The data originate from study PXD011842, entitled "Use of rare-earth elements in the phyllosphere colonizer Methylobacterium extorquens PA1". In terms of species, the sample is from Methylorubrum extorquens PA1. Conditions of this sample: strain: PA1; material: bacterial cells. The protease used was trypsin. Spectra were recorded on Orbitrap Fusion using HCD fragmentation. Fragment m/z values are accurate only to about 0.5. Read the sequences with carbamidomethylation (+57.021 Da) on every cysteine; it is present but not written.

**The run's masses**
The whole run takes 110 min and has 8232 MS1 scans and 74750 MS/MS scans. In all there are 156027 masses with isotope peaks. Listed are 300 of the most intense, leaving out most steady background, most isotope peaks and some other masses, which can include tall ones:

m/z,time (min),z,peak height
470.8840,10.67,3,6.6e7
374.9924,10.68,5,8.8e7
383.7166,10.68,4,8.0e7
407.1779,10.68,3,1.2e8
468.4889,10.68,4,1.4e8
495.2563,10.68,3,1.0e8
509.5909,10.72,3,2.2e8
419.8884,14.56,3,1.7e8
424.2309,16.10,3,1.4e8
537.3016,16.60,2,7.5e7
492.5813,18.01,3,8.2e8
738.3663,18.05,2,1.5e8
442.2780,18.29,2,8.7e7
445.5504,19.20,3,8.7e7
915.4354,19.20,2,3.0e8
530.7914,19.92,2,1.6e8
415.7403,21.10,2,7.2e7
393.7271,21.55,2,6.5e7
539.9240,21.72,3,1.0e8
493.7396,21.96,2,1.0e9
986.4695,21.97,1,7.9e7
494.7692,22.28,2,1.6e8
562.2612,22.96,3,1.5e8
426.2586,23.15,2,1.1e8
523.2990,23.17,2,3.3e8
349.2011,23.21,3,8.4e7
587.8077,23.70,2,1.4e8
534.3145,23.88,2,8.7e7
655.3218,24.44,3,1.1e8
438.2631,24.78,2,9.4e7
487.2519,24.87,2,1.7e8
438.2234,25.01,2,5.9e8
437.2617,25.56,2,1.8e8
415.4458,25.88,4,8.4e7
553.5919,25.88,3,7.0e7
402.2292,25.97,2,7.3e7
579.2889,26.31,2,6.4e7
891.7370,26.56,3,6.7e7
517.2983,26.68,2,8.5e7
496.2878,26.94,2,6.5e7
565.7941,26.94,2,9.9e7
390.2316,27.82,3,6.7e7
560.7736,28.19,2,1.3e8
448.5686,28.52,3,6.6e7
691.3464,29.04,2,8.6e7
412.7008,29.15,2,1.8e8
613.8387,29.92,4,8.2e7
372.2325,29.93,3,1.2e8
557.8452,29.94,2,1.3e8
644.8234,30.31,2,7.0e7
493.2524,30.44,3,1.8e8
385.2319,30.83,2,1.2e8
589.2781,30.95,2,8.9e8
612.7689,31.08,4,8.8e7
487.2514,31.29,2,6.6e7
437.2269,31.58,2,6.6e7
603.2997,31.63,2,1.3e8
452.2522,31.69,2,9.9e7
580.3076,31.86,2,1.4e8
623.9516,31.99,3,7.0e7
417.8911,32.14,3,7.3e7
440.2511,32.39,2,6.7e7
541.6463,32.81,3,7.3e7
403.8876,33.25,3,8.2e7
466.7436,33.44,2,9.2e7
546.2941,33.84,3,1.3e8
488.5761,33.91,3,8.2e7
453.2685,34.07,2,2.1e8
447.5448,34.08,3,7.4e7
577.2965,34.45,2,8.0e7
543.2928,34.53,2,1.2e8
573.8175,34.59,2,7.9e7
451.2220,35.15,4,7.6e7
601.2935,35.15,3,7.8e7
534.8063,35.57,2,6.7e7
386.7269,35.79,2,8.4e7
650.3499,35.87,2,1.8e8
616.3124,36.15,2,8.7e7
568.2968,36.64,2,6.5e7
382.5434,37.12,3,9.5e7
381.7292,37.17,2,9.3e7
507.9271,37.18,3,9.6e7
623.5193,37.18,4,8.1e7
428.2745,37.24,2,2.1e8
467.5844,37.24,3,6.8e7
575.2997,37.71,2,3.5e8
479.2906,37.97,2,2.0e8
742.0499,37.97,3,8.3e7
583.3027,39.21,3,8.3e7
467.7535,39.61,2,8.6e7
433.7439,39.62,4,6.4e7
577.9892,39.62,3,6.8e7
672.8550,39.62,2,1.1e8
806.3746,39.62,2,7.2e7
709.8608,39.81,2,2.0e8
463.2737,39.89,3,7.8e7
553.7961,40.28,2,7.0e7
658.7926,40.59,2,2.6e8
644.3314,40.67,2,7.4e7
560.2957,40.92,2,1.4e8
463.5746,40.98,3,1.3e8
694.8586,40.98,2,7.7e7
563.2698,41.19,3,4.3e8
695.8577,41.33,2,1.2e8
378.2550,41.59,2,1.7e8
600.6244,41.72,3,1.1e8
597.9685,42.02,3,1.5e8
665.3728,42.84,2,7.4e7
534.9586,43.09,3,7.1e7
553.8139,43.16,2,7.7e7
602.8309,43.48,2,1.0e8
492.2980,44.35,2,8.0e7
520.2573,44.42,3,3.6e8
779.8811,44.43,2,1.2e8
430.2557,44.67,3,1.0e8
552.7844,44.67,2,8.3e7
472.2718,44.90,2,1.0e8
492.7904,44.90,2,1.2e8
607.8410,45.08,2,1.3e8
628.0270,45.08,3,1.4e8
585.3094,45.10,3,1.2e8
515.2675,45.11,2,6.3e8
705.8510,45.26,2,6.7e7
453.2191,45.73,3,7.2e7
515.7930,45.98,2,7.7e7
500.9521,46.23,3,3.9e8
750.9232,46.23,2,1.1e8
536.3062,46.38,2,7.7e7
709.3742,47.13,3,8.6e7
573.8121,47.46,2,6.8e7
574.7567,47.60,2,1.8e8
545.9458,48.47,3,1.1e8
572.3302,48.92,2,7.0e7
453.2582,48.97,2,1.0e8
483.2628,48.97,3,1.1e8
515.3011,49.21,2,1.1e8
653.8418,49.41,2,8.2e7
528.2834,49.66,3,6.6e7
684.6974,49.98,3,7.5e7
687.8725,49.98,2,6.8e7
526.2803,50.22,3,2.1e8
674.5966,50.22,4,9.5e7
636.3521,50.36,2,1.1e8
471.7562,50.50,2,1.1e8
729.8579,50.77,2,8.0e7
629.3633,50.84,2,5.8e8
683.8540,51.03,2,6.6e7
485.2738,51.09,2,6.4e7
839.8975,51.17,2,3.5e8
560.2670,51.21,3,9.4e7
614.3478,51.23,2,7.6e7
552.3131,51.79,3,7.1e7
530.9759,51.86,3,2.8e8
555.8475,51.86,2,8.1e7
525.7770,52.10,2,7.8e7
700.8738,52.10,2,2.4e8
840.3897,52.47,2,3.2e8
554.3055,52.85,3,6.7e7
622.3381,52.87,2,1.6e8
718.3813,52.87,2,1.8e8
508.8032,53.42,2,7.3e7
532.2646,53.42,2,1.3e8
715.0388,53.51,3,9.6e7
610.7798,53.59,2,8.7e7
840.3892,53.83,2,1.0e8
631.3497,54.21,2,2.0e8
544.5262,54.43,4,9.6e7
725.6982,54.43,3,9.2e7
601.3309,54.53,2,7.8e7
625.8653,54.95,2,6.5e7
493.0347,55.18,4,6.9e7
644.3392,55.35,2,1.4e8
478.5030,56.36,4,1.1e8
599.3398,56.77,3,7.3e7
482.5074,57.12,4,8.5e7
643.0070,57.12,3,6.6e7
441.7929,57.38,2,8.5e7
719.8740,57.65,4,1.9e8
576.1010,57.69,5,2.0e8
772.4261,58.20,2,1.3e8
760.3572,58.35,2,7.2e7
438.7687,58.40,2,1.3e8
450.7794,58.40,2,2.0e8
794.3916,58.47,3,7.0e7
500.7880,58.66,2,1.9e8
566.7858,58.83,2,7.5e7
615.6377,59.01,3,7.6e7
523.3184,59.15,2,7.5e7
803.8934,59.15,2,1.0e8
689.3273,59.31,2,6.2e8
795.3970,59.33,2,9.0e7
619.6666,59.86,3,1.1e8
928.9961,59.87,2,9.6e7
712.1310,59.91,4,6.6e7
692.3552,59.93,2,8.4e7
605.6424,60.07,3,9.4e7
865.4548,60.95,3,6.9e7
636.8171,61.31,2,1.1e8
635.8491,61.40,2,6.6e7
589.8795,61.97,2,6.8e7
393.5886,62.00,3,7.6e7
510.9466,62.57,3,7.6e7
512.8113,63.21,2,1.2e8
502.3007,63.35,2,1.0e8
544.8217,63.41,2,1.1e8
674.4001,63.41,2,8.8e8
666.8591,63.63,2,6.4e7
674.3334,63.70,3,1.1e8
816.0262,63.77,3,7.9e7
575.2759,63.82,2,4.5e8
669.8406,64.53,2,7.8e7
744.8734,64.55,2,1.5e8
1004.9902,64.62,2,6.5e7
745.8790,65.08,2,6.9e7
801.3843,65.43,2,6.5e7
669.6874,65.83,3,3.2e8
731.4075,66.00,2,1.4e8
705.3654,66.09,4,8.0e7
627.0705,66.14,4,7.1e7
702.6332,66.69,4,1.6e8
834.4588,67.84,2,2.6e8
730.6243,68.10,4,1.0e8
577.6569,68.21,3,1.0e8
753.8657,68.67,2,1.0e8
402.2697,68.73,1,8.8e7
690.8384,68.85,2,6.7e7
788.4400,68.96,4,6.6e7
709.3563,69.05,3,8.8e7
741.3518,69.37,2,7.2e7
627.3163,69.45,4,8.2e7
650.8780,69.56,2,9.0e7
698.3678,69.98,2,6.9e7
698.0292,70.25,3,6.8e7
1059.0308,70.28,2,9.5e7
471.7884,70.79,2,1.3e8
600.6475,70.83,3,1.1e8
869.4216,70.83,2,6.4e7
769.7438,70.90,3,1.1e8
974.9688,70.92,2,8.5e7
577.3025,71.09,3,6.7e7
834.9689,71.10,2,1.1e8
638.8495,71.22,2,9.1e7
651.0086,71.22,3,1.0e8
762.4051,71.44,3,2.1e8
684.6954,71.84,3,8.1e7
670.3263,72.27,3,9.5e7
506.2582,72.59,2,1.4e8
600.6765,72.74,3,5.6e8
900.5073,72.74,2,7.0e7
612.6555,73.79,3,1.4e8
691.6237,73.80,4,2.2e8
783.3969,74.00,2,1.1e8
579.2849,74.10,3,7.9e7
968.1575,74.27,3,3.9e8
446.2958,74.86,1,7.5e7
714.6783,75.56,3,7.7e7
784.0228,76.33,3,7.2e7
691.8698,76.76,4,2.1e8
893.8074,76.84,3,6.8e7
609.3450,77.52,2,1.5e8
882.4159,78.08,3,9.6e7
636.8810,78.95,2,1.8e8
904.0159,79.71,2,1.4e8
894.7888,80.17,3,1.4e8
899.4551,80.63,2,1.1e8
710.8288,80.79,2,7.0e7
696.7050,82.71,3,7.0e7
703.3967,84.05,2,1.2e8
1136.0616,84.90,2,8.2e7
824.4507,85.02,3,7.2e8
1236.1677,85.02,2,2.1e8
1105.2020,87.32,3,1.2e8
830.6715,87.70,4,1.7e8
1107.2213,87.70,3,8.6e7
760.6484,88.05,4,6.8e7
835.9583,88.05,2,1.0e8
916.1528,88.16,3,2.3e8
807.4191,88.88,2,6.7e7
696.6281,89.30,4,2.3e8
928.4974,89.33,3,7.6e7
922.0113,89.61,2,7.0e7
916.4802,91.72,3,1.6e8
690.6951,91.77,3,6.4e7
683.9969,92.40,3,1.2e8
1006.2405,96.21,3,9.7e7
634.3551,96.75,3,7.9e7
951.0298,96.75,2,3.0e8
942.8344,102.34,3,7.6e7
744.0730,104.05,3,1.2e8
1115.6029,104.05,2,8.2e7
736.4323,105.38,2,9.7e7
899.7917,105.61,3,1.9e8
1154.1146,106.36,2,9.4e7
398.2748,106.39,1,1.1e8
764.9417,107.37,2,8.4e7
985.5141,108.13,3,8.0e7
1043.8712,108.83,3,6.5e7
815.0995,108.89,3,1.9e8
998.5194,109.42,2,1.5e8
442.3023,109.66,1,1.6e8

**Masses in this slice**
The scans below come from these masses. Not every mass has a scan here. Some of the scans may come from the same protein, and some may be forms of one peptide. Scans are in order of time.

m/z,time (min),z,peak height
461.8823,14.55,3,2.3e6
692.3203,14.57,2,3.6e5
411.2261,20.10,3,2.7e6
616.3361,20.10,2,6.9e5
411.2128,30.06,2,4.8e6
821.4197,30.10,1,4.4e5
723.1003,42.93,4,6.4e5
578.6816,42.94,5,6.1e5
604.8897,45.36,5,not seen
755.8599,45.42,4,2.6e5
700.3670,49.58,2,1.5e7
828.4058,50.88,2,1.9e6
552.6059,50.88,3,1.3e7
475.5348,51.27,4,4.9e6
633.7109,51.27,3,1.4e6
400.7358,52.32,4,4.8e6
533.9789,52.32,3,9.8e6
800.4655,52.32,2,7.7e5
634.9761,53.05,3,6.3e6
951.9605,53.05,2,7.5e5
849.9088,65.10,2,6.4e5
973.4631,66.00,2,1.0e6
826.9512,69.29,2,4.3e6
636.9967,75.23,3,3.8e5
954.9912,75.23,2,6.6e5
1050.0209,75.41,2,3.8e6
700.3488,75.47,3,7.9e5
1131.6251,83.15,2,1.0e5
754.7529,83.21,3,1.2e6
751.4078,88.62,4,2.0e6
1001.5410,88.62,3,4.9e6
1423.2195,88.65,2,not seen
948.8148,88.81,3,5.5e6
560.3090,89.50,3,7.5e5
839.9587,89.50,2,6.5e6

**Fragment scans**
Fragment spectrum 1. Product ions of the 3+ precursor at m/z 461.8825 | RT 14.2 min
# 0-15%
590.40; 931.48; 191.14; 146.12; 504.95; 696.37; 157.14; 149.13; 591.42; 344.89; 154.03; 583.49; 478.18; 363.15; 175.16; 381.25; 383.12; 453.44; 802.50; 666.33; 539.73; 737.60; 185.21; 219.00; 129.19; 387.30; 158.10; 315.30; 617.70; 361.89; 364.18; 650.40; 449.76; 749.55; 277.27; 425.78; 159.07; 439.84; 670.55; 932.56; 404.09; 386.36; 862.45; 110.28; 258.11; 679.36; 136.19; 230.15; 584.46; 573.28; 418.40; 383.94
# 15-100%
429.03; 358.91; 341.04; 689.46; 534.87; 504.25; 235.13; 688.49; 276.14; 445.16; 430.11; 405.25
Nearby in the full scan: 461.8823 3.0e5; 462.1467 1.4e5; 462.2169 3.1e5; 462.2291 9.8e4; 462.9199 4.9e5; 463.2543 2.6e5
ID: MSPHENPSVETR [0.99]
Fragment assignments:
175.16  y1+
276.14  y2+
405.25  y3+
504.25  y4+
688.49  y6+
344.89  y6++
802.50  y7+
931.48  y8+
534.87  y9++
583.49  y10++
219.00  b2+
696.37  b6+
157.14  y1-H2O+
258.11  y2-H2O+
387.30  y3-H2O+
573.28  y5-H2O+
191.14  a2+
932.56  y8+ isotope

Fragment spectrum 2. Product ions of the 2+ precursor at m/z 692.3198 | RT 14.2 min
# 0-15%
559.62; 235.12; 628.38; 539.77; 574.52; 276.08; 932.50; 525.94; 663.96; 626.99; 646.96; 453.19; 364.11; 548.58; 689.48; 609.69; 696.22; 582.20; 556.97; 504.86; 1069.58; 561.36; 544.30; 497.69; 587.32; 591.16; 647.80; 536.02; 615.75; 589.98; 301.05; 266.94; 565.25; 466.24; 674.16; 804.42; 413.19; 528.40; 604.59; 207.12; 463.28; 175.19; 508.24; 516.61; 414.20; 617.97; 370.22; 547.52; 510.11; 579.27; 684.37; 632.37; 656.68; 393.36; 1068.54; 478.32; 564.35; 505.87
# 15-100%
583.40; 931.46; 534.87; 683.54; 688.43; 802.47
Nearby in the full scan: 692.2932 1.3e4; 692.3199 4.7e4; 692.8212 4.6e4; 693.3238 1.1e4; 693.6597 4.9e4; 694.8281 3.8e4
The same neutral mass as scan 1, in a different charge state and at about the same time. Recurring here: scan 1's b6+, y1+, y2+, y6+, y7+, y8+, y9++ and y10++.
ID: MSPHENPSVETR [0.99]
Fragment assignments:
175.19  y1+
276.08  y2+
591.16  y5+
688.43  y6+
802.47  y7+
931.46  y8+
1068.54  y9+
534.87  y9++
583.40  y10++
453.19  b4+
582.20  b5+
696.22  b6+
564.35  b5-H2O+
683.54  parent-H2O++
689.48  y6+ isotope
932.50  y8+ isotope

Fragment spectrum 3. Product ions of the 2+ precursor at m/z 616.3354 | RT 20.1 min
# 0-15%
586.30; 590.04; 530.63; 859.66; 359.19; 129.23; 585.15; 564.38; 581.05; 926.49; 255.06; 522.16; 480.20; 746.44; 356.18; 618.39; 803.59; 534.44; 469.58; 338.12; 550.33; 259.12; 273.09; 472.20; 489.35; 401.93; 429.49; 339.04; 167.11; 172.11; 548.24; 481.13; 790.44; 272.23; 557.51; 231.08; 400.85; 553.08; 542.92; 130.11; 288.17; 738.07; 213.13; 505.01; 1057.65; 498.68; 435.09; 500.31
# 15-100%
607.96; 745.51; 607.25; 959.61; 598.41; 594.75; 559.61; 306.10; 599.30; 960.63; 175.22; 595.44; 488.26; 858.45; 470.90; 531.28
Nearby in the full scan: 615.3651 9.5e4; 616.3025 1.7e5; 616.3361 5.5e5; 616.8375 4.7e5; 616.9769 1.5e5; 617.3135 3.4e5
ID: NGTTLKEEALR [0.99]
Fragment assignments:
175.22  y1+
288.17  y2+
359.19  y3+
488.26  y4+
745.51  y6+
858.45  y7+
959.61  y8+
480.20  y8++
559.61  y10++
172.11  b2+
273.09  b3+
1057.65  b10+
255.06  b3-H2O+
356.18  b4-H2O+
598.41  b6-NH3+
926.49  b9-H2O+
607.25  parent-H2O++
489.35  y4+ isotope
746.44  y6+ isotope
960.63  y8+ isotope

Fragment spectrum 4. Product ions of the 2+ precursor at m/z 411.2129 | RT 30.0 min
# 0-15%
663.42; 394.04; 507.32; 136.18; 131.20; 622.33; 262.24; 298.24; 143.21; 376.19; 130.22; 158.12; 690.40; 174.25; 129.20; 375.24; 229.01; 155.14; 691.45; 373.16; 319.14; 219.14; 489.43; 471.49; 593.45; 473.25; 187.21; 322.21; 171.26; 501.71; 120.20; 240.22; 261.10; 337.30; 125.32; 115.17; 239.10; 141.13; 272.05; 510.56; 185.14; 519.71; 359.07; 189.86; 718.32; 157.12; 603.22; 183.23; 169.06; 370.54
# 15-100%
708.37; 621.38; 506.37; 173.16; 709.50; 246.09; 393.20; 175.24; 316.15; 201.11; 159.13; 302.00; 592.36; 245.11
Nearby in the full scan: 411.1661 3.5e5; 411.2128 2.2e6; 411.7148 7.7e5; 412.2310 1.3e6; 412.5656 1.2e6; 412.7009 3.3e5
ID: ISDLMSR [0.98]
Fragment assignments:
175.24  y1+
262.24  y2+
393.20  y3+
506.37  y4+
621.38  y5+
708.37  y6+
201.11  b2+
316.15  b3+
157.12  y1-H2O+
158.12  y1-NH3+
375.24  y3-H2O+
376.19  y3-NH3+
690.40  y6-H2O+
183.23  b2-H2O+
298.24  b3-H2O+
173.16  a2+
394.04  y3+ isotope
507.32  y4+ isotope
622.33  y5+ isotope
709.50  y6+ isotope

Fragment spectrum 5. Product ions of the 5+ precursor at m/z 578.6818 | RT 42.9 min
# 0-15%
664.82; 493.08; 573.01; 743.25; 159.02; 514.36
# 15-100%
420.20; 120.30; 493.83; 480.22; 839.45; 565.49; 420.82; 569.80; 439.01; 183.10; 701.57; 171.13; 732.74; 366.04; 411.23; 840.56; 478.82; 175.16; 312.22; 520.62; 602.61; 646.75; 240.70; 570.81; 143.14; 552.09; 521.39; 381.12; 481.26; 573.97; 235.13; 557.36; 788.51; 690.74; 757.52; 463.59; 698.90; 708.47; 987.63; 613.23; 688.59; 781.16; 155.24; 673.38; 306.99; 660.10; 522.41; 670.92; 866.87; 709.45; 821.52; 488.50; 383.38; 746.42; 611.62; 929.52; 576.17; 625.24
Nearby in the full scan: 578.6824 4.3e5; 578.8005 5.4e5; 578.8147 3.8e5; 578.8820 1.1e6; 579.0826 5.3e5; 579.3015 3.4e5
ID: SPHENPSVETRTESDTFGPIEVPAHR [0.90]
Fragment assignments:
175.16  y1+
312.22  y2+
383.38  y3+
480.22  y4+
240.70  y4++
708.47  y6+
821.52  y7+
411.23  y7++
488.50  y9++
565.49  b5+
732.74  b13++
120.30  imm. F
481.26  y4+ isotope

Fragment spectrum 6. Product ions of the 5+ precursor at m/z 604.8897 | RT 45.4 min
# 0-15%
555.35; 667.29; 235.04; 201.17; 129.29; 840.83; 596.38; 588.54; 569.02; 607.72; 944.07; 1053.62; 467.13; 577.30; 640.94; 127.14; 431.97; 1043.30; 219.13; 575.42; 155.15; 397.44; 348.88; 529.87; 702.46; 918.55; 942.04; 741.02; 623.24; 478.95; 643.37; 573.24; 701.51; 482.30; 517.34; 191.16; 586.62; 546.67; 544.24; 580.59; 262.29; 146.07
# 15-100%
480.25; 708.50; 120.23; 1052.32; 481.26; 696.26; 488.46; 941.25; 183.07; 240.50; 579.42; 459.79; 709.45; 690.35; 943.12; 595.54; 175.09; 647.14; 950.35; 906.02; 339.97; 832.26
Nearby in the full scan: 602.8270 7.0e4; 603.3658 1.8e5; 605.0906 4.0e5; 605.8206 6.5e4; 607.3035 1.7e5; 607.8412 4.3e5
Compared with scan 5, this peptide measures about 131.04 Da heavier. The peaks in common include that scan's y1+, y4+, y6+ and y9++. Shifted by that mass: scan 5's b5+ to 696.26 (b6+ here).
ID: MSPHENPSVETRTESDTFGPIEVPAHR [0.90]
Fragment assignments:
175.09  y1+
480.25  y4+
579.42  y5+
708.50  y6+
918.55  y8+
459.79  y8++
488.46  y9++
219.13  b2+
696.26  b6+
348.88  b6++
397.44  b7++
950.35  b17++
1052.32  b19++
690.35  y6-H2O+
191.16  a2+
120.23  imm. F
481.26  y4+ isotope
580.59  y5+ isotope
709.45  y6+ isotope

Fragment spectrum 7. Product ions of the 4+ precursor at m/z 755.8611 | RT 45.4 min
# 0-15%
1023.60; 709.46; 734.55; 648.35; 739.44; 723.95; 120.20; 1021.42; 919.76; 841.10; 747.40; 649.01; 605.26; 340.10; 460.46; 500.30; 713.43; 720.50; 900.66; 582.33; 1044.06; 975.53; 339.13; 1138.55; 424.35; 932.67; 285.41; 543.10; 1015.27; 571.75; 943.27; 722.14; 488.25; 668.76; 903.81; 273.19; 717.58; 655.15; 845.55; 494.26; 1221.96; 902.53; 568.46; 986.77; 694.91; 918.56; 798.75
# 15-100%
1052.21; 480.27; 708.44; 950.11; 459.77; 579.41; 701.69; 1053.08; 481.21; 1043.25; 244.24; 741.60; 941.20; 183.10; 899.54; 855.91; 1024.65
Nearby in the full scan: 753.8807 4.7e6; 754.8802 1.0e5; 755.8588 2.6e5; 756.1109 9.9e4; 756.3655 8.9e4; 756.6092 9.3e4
Same neutral mass as scan 6, at another charge and at about the same time. Recurring here: that scan's b17++, b19++, y4+, y5+, y6+, y8+ and y8++.
ID: MSPHENPSVETRTESDTFGPIEVPAHR [0.99]
Fragment assignments:
480.27  y4+
579.41  y5+
708.44  y6+
918.56  y8+
459.77  y8++
975.53  y9+
713.43  y13++
1021.42  y18++
902.53  y24+++
582.33  b5+
605.26  b11++
798.75  b14++
899.54  b16++
950.11  b17++
1023.60  b18++
1052.21  b19++
1221.96  b22++
941.20  b17-H2O++
1043.25  b19-H2O++
120.20  imm. F
481.21  y4+ isotope
709.46  y6+ isotope

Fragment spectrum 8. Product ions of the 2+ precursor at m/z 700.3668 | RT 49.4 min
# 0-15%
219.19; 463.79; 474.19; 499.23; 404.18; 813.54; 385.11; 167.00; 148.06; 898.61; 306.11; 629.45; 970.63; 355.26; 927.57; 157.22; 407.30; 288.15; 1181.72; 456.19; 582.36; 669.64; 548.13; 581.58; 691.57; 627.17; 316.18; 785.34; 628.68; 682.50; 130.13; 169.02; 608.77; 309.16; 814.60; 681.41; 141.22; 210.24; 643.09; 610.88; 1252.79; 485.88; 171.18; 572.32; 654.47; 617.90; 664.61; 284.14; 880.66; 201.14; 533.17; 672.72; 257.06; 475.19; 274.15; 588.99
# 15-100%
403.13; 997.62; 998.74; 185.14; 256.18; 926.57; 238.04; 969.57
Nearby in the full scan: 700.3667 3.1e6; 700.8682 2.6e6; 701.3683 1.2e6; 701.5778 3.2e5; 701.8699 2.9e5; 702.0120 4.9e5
ID: VVRPETMLAPSAE [0.99]
Fragment assignments:
148.06  y1+
219.19  y2+
306.11  y3+
403.13  y4+
474.19  y5+
355.26  b3+
682.50  b6+
813.54  b7+
407.30  b7++
926.57  b8+
463.79  b8++
997.62  b9+
499.23  b9++
1181.72  b11+
130.13  y1-H2O+
288.15  y3-H2O+
385.11  y4-H2O+
456.19  y5-H2O+
171.18  a2+
898.61  a8+
969.57  a9+
691.57  parent-H2O++
404.18  y4+ isotope
475.19  y5+ isotope
814.60  b7+ isotope
927.57  b8+ isotope
998.74  b9+ isotope

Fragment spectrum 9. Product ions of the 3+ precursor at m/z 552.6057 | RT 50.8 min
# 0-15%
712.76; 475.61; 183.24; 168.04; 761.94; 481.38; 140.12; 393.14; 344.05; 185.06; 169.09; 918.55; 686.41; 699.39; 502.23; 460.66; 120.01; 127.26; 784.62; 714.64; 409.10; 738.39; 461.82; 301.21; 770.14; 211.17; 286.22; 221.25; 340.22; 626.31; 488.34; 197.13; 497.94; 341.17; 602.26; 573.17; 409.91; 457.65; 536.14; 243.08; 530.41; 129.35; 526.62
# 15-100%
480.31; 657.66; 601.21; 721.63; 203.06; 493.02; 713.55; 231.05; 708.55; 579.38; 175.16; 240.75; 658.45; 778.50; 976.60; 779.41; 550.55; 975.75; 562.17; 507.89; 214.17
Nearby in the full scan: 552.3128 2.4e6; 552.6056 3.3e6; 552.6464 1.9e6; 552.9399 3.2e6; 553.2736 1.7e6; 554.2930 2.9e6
Compared with scan 5, the neutral mass is about 1233.58 Da lighter. Recurring here: that scan's y1+, y4+, y4++, y6+ and y9++.
ID: TESDTFGPIEVPAHR [0.99]
Fragment assignments:
175.16  y1+
480.31  y4+
240.75  y4++
579.38  y5+
708.55  y6+
918.55  y8+
488.34  y9++
562.17  y10++
713.55  y13++
231.05  b2+
738.39  b7+
530.41  b10-H2O++
203.06  a2+
120.01  imm. F
481.38  y4+ isotope

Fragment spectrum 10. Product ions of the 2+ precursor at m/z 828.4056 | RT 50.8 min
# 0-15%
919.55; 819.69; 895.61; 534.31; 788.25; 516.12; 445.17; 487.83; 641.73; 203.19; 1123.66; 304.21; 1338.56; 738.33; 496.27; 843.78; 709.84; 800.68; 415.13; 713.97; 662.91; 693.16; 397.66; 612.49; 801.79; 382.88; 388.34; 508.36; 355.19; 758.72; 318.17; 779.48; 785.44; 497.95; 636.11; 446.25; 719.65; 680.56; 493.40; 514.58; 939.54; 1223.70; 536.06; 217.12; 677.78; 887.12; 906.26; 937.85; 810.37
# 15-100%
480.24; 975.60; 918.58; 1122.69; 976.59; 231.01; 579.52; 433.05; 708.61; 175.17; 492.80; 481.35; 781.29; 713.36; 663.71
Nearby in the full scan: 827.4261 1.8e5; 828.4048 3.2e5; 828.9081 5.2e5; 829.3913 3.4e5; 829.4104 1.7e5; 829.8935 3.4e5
Same neutral mass as scan 9, in a different charge state and at about the same time. The peaks in common include scan 9's b2+, b7+, y1+, y4+, y5+, y6+, y8+ and y13++.
ID: TESDTFGPIEVPAHR [0.99]
Fragment assignments:
175.17  y1+
480.24  y4+
579.52  y5+
708.61  y6+
918.58  y8+
975.60  y9+
1122.69  y10+
1223.70  y11+
612.49  y11++
1338.56  y12+
713.36  y13++
231.01  b2+
318.17  b3+
433.05  b4+
534.31  b5+
738.33  b7+
415.13  b4-H2O+
516.12  b5-H2O+
203.19  a2+
819.69  parent-H2O++
481.35  y4+ isotope
919.55  y8+ isotope
976.59  y9+ isotope
1123.66  y10+ isotope

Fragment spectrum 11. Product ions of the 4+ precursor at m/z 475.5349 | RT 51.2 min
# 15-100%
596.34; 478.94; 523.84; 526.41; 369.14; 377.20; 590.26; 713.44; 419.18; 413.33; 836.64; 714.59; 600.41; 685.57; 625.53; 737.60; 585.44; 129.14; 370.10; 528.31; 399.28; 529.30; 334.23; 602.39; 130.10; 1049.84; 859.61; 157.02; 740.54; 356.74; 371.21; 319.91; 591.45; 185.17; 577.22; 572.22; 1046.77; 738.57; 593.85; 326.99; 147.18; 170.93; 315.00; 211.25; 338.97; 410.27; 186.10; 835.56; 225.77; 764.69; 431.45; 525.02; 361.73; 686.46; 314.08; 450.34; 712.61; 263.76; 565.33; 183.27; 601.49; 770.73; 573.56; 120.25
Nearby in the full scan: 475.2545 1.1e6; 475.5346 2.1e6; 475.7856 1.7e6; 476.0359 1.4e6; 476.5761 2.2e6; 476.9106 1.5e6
ID: IGTERQPAPLVHALGIVK [0.99]
Fragment assignments:
147.18  y1+
600.41  y6+
737.60  y7+
836.64  y8+
1046.77  y10+
523.84  y10++
577.22  y16+++
596.34  y17+++
685.57  b6+
585.44  b17+++
129.14  y1-H2O+
835.56  b8-H2O+
601.49  y6+ isotope
686.46  b6+ isotope

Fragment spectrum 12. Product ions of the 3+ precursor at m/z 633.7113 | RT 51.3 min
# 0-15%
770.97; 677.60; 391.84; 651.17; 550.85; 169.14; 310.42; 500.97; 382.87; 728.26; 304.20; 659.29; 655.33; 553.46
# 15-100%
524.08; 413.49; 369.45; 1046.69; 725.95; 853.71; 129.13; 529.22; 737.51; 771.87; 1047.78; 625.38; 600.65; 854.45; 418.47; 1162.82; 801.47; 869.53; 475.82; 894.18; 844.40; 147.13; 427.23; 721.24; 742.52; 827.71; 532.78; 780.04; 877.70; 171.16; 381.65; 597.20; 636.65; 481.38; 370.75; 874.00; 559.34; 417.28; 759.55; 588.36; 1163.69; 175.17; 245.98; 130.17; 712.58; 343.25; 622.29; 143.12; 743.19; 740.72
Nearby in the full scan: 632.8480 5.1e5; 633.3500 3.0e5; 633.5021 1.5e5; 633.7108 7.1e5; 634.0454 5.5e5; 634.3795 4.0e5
The same neutral mass as scan 11, in a different charge state and at about the same time. Recurring here: scan 11's y1+, y6+, y7+, y10+ and y10++.
ID: IGTERQPAPLVHALGIVK [0.99]
Fragment assignments:
147.13  y1+
245.98  y2+
529.22  y5+
600.65  y6+
737.51  y7+
369.45  y7++
1046.69  y10+
524.08  y10++
559.34  y11++
171.16  b2+
343.25  b6++
391.84  b7++
853.71  b8+
427.23  b8++
532.78  b10++
1162.82  b11+
742.52  b14++
770.97  b15++
827.71  b16++
129.13  y1-H2O+
143.12  a2+
1047.78  y10+ isotope
1163.69  b11+ isotope

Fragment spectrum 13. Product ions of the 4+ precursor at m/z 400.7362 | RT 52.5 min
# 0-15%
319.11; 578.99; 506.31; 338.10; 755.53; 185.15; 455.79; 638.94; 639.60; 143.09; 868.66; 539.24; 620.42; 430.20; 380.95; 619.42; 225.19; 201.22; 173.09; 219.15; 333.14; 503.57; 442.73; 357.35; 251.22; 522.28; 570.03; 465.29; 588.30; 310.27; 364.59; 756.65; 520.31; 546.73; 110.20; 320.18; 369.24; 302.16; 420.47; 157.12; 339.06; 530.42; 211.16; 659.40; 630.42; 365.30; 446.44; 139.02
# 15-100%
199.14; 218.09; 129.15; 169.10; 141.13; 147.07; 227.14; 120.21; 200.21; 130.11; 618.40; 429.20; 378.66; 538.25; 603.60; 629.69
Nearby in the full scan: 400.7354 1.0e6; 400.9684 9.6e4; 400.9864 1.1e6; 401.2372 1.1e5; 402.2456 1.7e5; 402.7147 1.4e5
ID: LLPALSHLHTALDAK [0.99]
Fragment assignments:
147.07  y1+
218.09  y2+
333.14  y3+
446.44  y4+
618.40  y6+
378.66  y7++
546.73  y10++
603.60  y11++
638.94  y12++
227.14  b2+
129.15  y1-H2O+
429.20  y4-NH3+
199.14  a2+
619.42  y6+ isotope

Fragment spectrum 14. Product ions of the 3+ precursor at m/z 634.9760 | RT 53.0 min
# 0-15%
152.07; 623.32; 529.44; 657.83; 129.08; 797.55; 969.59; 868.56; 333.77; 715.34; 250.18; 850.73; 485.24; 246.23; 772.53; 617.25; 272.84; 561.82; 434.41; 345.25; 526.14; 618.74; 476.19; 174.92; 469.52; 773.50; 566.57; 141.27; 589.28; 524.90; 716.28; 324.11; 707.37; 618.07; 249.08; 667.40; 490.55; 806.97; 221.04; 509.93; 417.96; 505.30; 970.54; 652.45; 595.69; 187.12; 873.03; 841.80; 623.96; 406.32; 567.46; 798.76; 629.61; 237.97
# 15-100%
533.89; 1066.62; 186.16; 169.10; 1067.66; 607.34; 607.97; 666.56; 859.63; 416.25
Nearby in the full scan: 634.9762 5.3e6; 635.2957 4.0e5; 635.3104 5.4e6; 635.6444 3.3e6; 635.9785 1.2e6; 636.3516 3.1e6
ID: GQSSNDTFPTAMHIAVAR [0.99]
Fragment assignments:
246.23  y2+
345.25  y3+
416.25  y4+
529.44  y5+
666.56  y6+
333.77  y6++
797.55  y7+
868.56  y8+
969.59  y9+
485.24  y9++
1066.62  y10+
533.89  y10++
607.34  y11++
657.83  y12++
715.34  y13++
772.53  y14++
859.63  y16++
186.16  b2+
589.28  b6+
524.90  y10-H2O++
169.10  b2-NH3+
667.40  y6+ isotope
970.54  y9+ isotope
1067.66  y10+ isotope

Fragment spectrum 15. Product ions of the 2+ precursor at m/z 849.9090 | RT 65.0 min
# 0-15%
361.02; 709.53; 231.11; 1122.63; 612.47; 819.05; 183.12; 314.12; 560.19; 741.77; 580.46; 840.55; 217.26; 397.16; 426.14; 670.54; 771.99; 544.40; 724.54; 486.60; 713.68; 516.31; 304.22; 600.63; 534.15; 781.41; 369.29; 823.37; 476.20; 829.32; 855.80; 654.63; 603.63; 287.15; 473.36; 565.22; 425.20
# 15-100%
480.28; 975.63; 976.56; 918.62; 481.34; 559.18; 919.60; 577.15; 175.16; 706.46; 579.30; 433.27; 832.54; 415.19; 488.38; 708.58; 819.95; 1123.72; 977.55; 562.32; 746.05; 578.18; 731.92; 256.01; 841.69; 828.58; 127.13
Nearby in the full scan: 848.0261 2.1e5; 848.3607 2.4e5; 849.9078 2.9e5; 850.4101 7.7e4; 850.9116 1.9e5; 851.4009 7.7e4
Against scan 10, this peptide measures about 43.01 Da heavier. Recurring here: scan 10's y4+, y5+, y6+, y8+, y9+, y10+, y11++ and y13++. Shifted by that mass: that scan's b3+ to 361.02, b4+ to 476.20, b5+ to 577.15, b7+ to 781.41.
ID: [+43.0058]-TESDTFGPIEVPAHR [0.90]
Fragment assignments:
175.16  y1+
480.28  y4+
579.30  y5+
708.58  y6+
918.62  y8+
975.63  y9+
488.38  y9++
1122.63  y10+
612.47  y11++
713.68  y13++
361.02  b3+
476.20  b4+
577.15  b5+
781.41  b7+
256.01  b2-H2O+
559.18  b5-H2O+
560.19  b5-H2O+ isotope
578.18  b5+ isotope
580.46  y5+ isotope
919.60  y8+ isotope

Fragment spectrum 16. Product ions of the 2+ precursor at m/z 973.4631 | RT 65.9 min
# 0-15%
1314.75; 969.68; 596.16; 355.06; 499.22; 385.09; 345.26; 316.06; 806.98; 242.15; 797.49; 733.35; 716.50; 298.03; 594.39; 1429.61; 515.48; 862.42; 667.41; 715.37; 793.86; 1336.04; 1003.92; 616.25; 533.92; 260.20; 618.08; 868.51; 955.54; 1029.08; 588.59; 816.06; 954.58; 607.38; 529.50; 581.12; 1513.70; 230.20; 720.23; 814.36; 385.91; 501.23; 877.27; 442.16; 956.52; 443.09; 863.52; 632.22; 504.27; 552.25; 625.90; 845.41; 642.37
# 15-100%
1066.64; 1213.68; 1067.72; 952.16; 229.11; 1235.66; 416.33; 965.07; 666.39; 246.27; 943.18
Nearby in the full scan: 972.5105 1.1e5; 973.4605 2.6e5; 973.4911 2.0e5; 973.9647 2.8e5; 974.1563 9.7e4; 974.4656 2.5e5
Compared with scan 14, this peptide measures about 43.01 Da heavier. Recurring here: that scan's y5+, y6+, y7+, y8+, y9+, y10+, y10++ and y11++. Moved by the same mass: that scan's b2+ to 229.11, b6+ to 632.22.
ID: [+43.0058]-GQSSNDTFPTAMHIAVAR [0.80]
Fragment assignments:
246.27  y2+
345.26  y3+
416.33  y4+
529.50  y5+
666.39  y6+
797.49  y7+
868.51  y8+
969.68  y9+
1066.64  y10+
533.92  y10++
1213.68  y11+
607.38  y11++
1314.75  y12+
816.06  y15++
229.11  b2+
316.06  b3+
632.22  b6+
733.35  b7+
806.98  y15-H2O++
298.03  b3-H2O+
385.09  b4-H2O+
499.22  b5-H2O+
862.42  b8-H2O+
1513.70  b14-NH3+
715.37  b7-H2O+ or y13++
667.41  y6+ isotope
863.52  b8-H2O+ isotope
1067.72  y10+ isotope

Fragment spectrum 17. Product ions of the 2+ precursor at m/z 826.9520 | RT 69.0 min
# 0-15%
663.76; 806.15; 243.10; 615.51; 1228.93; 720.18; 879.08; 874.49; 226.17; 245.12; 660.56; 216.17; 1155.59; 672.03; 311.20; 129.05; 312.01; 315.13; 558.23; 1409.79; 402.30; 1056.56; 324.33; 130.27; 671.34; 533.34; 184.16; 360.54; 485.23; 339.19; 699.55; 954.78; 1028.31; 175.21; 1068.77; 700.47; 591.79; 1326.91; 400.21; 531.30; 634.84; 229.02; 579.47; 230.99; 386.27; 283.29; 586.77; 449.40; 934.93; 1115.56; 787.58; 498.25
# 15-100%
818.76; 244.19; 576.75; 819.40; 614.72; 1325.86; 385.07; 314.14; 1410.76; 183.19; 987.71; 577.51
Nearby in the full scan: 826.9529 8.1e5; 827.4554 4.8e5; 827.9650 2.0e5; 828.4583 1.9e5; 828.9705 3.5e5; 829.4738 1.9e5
ID: [+43.0058]-QAAALVNKDLGGLDPK [0.90]
Fragment assignments:
244.19  y2+
699.55  y7+
1056.56  y10+
1155.59  y11+
634.84  y12++
1410.76  y14+
243.10  b2+
314.14  b3+
385.07  b4+
498.25  b5+
1409.79  b14+
129.05  y1-H2O+
226.17  y2-H2O+
818.76  parent-NH3++

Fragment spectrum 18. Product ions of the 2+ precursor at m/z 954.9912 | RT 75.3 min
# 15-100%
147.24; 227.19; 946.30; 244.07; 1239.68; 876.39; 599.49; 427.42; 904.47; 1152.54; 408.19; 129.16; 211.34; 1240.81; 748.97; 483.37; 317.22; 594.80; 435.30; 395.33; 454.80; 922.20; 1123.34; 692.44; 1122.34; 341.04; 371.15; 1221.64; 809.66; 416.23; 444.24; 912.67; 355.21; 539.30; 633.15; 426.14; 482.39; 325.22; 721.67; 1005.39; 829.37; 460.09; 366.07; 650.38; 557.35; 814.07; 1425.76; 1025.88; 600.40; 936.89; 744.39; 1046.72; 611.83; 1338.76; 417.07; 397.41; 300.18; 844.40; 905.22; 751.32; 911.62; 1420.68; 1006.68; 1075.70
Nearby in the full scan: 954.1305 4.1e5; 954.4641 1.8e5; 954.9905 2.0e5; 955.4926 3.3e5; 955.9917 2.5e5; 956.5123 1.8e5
ID: ILADASVSFTDNCVVGIK [0.99]
Fragment assignments:
147.24  y1+
317.22  y3+
416.23  y4+
1152.54  y10+
1239.68  y11+
1338.76  y12+
1425.76  y13+
748.97  y14++
227.19  b2+
129.16  y1-H2O+
300.18  y3-NH3+
904.47  y8+ or b9+
1005.39  y9+ or b10+
946.30  parent-H2O++
1240.81  y11+ isotope

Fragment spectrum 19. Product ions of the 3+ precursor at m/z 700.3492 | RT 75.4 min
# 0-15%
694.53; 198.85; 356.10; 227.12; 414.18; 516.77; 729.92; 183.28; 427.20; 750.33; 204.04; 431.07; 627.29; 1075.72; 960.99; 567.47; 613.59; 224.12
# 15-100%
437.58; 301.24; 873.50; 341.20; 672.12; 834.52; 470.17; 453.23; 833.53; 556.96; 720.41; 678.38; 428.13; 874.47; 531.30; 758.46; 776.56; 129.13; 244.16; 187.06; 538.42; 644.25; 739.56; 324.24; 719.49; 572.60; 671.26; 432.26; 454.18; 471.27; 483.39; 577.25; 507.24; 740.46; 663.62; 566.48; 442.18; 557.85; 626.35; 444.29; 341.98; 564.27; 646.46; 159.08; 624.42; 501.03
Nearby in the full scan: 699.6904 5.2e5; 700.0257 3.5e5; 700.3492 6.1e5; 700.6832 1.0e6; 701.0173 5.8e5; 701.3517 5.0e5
ID: SGLGELSLPENEPGSSIMPGK [0.99]
Fragment assignments:
204.04  y2+
301.24  y3+
432.26  y4+
719.49  y7+
776.56  y8+
873.50  y9+
437.58  y9++
672.12  y13++
444.29  b5+
644.25  b7+
834.52  b17++
129.13  y1-H2O+
414.18  y4-H2O+
758.46  y8-H2O+
626.35  b7-H2O+
483.39  b10-H2O++
694.53  parent-H2O+++
874.47  y9+ isotope

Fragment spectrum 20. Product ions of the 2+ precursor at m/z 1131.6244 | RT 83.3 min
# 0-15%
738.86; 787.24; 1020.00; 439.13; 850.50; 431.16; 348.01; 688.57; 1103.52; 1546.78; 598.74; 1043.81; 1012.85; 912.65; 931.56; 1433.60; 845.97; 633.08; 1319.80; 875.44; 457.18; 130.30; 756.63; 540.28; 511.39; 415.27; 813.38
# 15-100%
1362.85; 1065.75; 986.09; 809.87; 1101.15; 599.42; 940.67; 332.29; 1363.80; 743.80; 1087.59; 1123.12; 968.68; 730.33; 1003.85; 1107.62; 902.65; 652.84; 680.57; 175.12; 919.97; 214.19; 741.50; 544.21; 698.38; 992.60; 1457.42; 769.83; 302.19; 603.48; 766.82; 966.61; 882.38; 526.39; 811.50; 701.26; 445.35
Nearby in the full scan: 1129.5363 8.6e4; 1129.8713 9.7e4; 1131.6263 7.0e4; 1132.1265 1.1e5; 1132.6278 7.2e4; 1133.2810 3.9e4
ID: SLMLVTALAPSIGYDKAAEIAK [0.99]
Fragment assignments:
730.33  y7+
1065.75  y10+
1362.85  y13+
1546.78  y15+
809.87  y16++
332.29  b3+
445.35  b4+
544.21  b5+
526.39  b5-H2O+
698.38  b7-H2O+
811.50  b8-H2O+
688.57  a7+
1363.80  y13+ isotope

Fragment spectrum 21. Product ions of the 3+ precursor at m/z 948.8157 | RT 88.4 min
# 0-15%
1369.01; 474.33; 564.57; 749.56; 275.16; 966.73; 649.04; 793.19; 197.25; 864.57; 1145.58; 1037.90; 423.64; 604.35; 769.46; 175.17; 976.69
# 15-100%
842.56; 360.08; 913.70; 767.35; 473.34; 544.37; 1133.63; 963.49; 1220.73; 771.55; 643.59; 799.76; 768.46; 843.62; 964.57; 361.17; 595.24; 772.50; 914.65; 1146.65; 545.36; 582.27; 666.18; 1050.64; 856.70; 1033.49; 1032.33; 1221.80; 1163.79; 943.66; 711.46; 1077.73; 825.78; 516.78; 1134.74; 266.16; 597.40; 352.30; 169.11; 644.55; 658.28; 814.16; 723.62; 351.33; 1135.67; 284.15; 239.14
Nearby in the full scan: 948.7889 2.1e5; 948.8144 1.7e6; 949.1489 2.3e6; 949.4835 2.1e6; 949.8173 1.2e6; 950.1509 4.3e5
ID: THLQDATPVSLGQEFSGYAAQVALGGAR [0.99]
Fragment assignments:
175.17  y1+
360.08  y4+
473.34  y5+
544.37  y6+
643.59  y7+
771.55  y8+
842.56  y9+
913.70  y10+
1133.63  y12+
239.14  b2+
352.30  b3+
595.24  b5+
767.35  b7+
864.57  b8+
963.49  b9+
1050.64  b10+
1163.79  b11+
582.27  b11++
856.70  b16++
966.73  b18++
1037.90  b20++
1033.49  b10-NH3+
1145.58  b11-H2O+
1146.65  b11-NH3+
666.18  b6+ or b13-H2O++
1220.73  y13+ or b12+
474.33  y5+ isotope
545.36  y6+ isotope
644.55  y7+ isotope
768.46  b7+ isotope
843.62  y9+ isotope
914.65  y10+ isotope
964.57  b9+ isotope
1134.74  y12+ isotope

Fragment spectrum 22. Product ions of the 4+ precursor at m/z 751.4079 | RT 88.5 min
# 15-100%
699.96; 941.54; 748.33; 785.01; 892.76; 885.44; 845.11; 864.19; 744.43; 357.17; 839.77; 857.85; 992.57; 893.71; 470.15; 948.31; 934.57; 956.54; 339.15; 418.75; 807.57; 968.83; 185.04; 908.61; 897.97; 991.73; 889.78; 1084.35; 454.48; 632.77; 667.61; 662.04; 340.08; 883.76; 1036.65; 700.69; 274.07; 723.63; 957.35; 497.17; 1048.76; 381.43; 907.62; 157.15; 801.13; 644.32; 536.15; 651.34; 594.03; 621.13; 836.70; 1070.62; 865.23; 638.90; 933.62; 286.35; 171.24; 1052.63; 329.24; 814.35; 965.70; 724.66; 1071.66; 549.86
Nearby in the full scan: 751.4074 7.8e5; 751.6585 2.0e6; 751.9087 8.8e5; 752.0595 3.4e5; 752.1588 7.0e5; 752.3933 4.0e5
ID: IAATLPGVLALAQGGTAVGTGLNAHPEFAER [0.99]
Fragment assignments:
651.34  y5+
748.33  y6+
885.44  y7+
1070.62  y9+
785.01  y15++
864.19  y17++
892.76  y18++
1048.76  y21++
1084.35  y22++
845.11  y26+++
185.04  b2+
357.17  b4+
470.15  b5+
907.62  b10+
667.61  b15++
339.15  b4-H2O+
744.43  b17-H2O++
157.15  a2+ or y1-H2O+
956.54  y8+ or y19++

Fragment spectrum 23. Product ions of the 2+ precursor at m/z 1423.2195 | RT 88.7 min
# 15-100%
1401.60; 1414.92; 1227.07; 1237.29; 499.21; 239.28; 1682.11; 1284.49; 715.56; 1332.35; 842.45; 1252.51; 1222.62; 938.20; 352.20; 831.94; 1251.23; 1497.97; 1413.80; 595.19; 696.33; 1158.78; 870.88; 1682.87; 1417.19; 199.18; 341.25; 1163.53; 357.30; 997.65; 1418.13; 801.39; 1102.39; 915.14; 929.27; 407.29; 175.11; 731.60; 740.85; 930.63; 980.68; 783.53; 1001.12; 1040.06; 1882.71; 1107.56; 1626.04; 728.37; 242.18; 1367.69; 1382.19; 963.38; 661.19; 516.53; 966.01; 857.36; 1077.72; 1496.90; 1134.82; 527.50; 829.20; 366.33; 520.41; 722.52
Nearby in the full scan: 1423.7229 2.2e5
ID: THLQDATPVSLGQEFSGYAAQVALGGAR selected as M+1 [0.90]
Fragment assignments:
175.11  y1+
842.45  y9+
1367.69  y14+
1496.90  y15+
1682.11  y17+
239.28  b2+
352.20  b3+
595.19  b5+
963.38  b9+
1163.53  b11+
1413.80  parent-H2O++

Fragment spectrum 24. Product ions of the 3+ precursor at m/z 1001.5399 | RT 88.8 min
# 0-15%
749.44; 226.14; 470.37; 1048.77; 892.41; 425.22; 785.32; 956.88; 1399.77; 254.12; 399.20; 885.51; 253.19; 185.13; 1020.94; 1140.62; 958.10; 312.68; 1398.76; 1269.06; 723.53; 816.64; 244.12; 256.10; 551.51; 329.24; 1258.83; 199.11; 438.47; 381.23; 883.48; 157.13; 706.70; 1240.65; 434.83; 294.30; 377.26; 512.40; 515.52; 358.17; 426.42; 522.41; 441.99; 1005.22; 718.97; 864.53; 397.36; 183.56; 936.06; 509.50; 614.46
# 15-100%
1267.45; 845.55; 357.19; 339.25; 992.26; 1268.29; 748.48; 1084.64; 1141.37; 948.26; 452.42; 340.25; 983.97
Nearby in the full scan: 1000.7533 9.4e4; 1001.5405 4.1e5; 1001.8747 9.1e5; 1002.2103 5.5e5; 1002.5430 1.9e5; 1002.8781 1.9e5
Same neutral mass as scan 22, in a different charge state and at about the same time. The peaks in common include that scan's b4+, b5+, y6+, y7+, y15++, y18++, y21++ and y26+++.
ID: IAATLPGVLALAQGGTAVGTGLNAHPEFAER [0.99]
Fragment assignments:
522.41  y4+
748.48  y6+
885.51  y7+
1240.65  y11+
1398.76  y13+
785.32  y15++
892.41  y18++
956.88  y19++
992.26  y20++
1048.77  y21++
1140.62  y23++
1267.45  y26++
845.55  y26+++
185.13  b2+
256.10  b3+
357.19  b4+
470.37  b5+
723.53  b8+
339.25  b4-H2O+
452.42  b5-H2O+
358.17  b4+ isotope
749.44  y6+ isotope

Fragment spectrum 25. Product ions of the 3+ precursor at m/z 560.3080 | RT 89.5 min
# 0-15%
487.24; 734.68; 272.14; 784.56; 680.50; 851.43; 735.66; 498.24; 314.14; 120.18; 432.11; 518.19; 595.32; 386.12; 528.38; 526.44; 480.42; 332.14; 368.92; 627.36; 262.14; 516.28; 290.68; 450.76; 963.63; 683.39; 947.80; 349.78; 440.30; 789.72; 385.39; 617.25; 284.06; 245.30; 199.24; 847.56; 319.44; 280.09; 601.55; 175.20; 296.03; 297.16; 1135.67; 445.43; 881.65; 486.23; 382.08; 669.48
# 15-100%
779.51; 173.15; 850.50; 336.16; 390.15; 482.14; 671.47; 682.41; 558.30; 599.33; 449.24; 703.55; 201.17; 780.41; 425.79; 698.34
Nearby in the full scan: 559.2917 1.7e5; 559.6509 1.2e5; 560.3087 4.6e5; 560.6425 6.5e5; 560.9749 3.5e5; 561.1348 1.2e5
Relative to scan 20, the neutral mass is about 583.33 Da lighter. Shared peaks include that scan's b3+ and b4+. Shifted by that mass, divided by the ion's charge: that scan's y13+ to 779.51 (y7+ here), y15+ to 963.63 (y9+ here), y16++ to 518.19 (y10++ here).
ID: SLMLVTALAPSIGYDK [0.99]
Fragment assignments:
262.14  y2+
595.32  y5+
682.41  y6+
779.51  y7+
390.15  y7++
850.50  y8+
425.79  y8++
963.63  y9+
518.19  y10++
1135.67  y11+
201.17  b2+
332.14  b3+
445.43  b4+
450.76  b9++
599.33  b12++
314.14  b3-H2O+
526.44  b5-H2O+
627.36  b6-H2O+
173.15  a2+
482.14  y4+ or y9++
683.39  y6+ isotope
780.41  y7+ isotope
851.43  y8+ isotope

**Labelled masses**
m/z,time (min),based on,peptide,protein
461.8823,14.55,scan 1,MSPHENPSVETR,fumC
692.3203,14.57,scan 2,MSPHENPSVETR,fumC
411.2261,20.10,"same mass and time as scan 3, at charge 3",NGTTLKEEALR,fumC
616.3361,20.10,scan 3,NGTTLKEEALR,fumC
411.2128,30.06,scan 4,ISDLMSR,fumC
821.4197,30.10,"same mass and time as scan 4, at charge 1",ISDLMSR,fumC
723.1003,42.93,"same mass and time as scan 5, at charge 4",SPHENPSVETRTESDTFGPIEVPAHR,fumC
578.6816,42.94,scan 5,SPHENPSVETRTESDTFGPIEVPAHR,fumC
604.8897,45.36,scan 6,MSPHENPSVETRTESDTFGPIEVPAHR,fumC
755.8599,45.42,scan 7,MSPHENPSVETRTESDTFGPIEVPAHR,fumC
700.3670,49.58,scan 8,VVRPETMLAPSAE,fumC
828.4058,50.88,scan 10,TESDTFGPIEVPAHR,fumC
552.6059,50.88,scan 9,TESDTFGPIEVPAHR,fumC
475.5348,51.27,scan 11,IGTERQPAPLVHALGIVK,fumC
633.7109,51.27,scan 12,IGTERQPAPLVHALGIVK,fumC
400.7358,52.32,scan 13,LLPALSHLHTALDAK,fumC
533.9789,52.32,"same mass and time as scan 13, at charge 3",LLPALSHLHTALDAK,fumC
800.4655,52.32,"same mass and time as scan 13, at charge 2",LLPALSHLHTALDAK,fumC
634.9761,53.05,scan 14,GQSSNDTFPTAMHIAVAR,fumC
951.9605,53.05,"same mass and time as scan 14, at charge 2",GQSSNDTFPTAMHIAVAR,fumC
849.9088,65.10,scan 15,[+43.0058]-TESDTFGPIEVPAHR,fumC
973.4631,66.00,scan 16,[+43.0058]-GQSSNDTFPTAMHIAVAR (uncertain),"fumC, if the peptide is right"
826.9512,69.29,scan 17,[+43.0058]-QAAALVNKDLGGLDPK,fumC
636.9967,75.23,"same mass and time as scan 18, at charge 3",ILADASVSFTDNCVVGIK,fumC
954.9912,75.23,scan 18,ILADASVSFTDNCVVGIK,fumC
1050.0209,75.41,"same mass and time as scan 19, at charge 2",SGLGELSLPENEPGSSIMPGK,fumC
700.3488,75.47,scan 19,SGLGELSLPENEPGSSIMPGK,fumC
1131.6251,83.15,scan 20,SLMLVTALAPSIGYDKAAEIAK,fumC
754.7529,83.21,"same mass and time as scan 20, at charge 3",SLMLVTALAPSIGYDKAAEIAK,fumC
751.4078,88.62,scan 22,IAATLPGVLALAQGGTAVGTGLNAHPEFAER,fumC
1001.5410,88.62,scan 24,IAATLPGVLALAQGGTAVGTGLNAHPEFAER,fumC
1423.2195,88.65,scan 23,THLQDATPVSLGQEFSGYAAQVALGGAR selected as M+1,fumC
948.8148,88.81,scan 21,THLQDATPVSLGQEFSGYAAQVALGGAR,fumC
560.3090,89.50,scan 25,SLMLVTALAPSIGYDK,fumC
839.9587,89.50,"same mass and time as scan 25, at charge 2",SLMLVTALAPSIGYDK,fumC

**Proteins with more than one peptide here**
- Scans 1, 2, 3, 4, 5, 6, 7, 8, 9, 10, 11, 12, 13, 14, 15, 17, 18, 19, 20, 21, 22, 23, 24 and 25: 17 peptides of Fumarate hydratase class II (fumC, A0A2N9AQV0, Methylorubrum extorquens). These scans cover residues 1-27, 42-75, 144-161, 167-181, 194-252, 311-331, 382-399, 405-433, 438-448 and 460-472 of its 472 residues. Scan 16 may belong here too.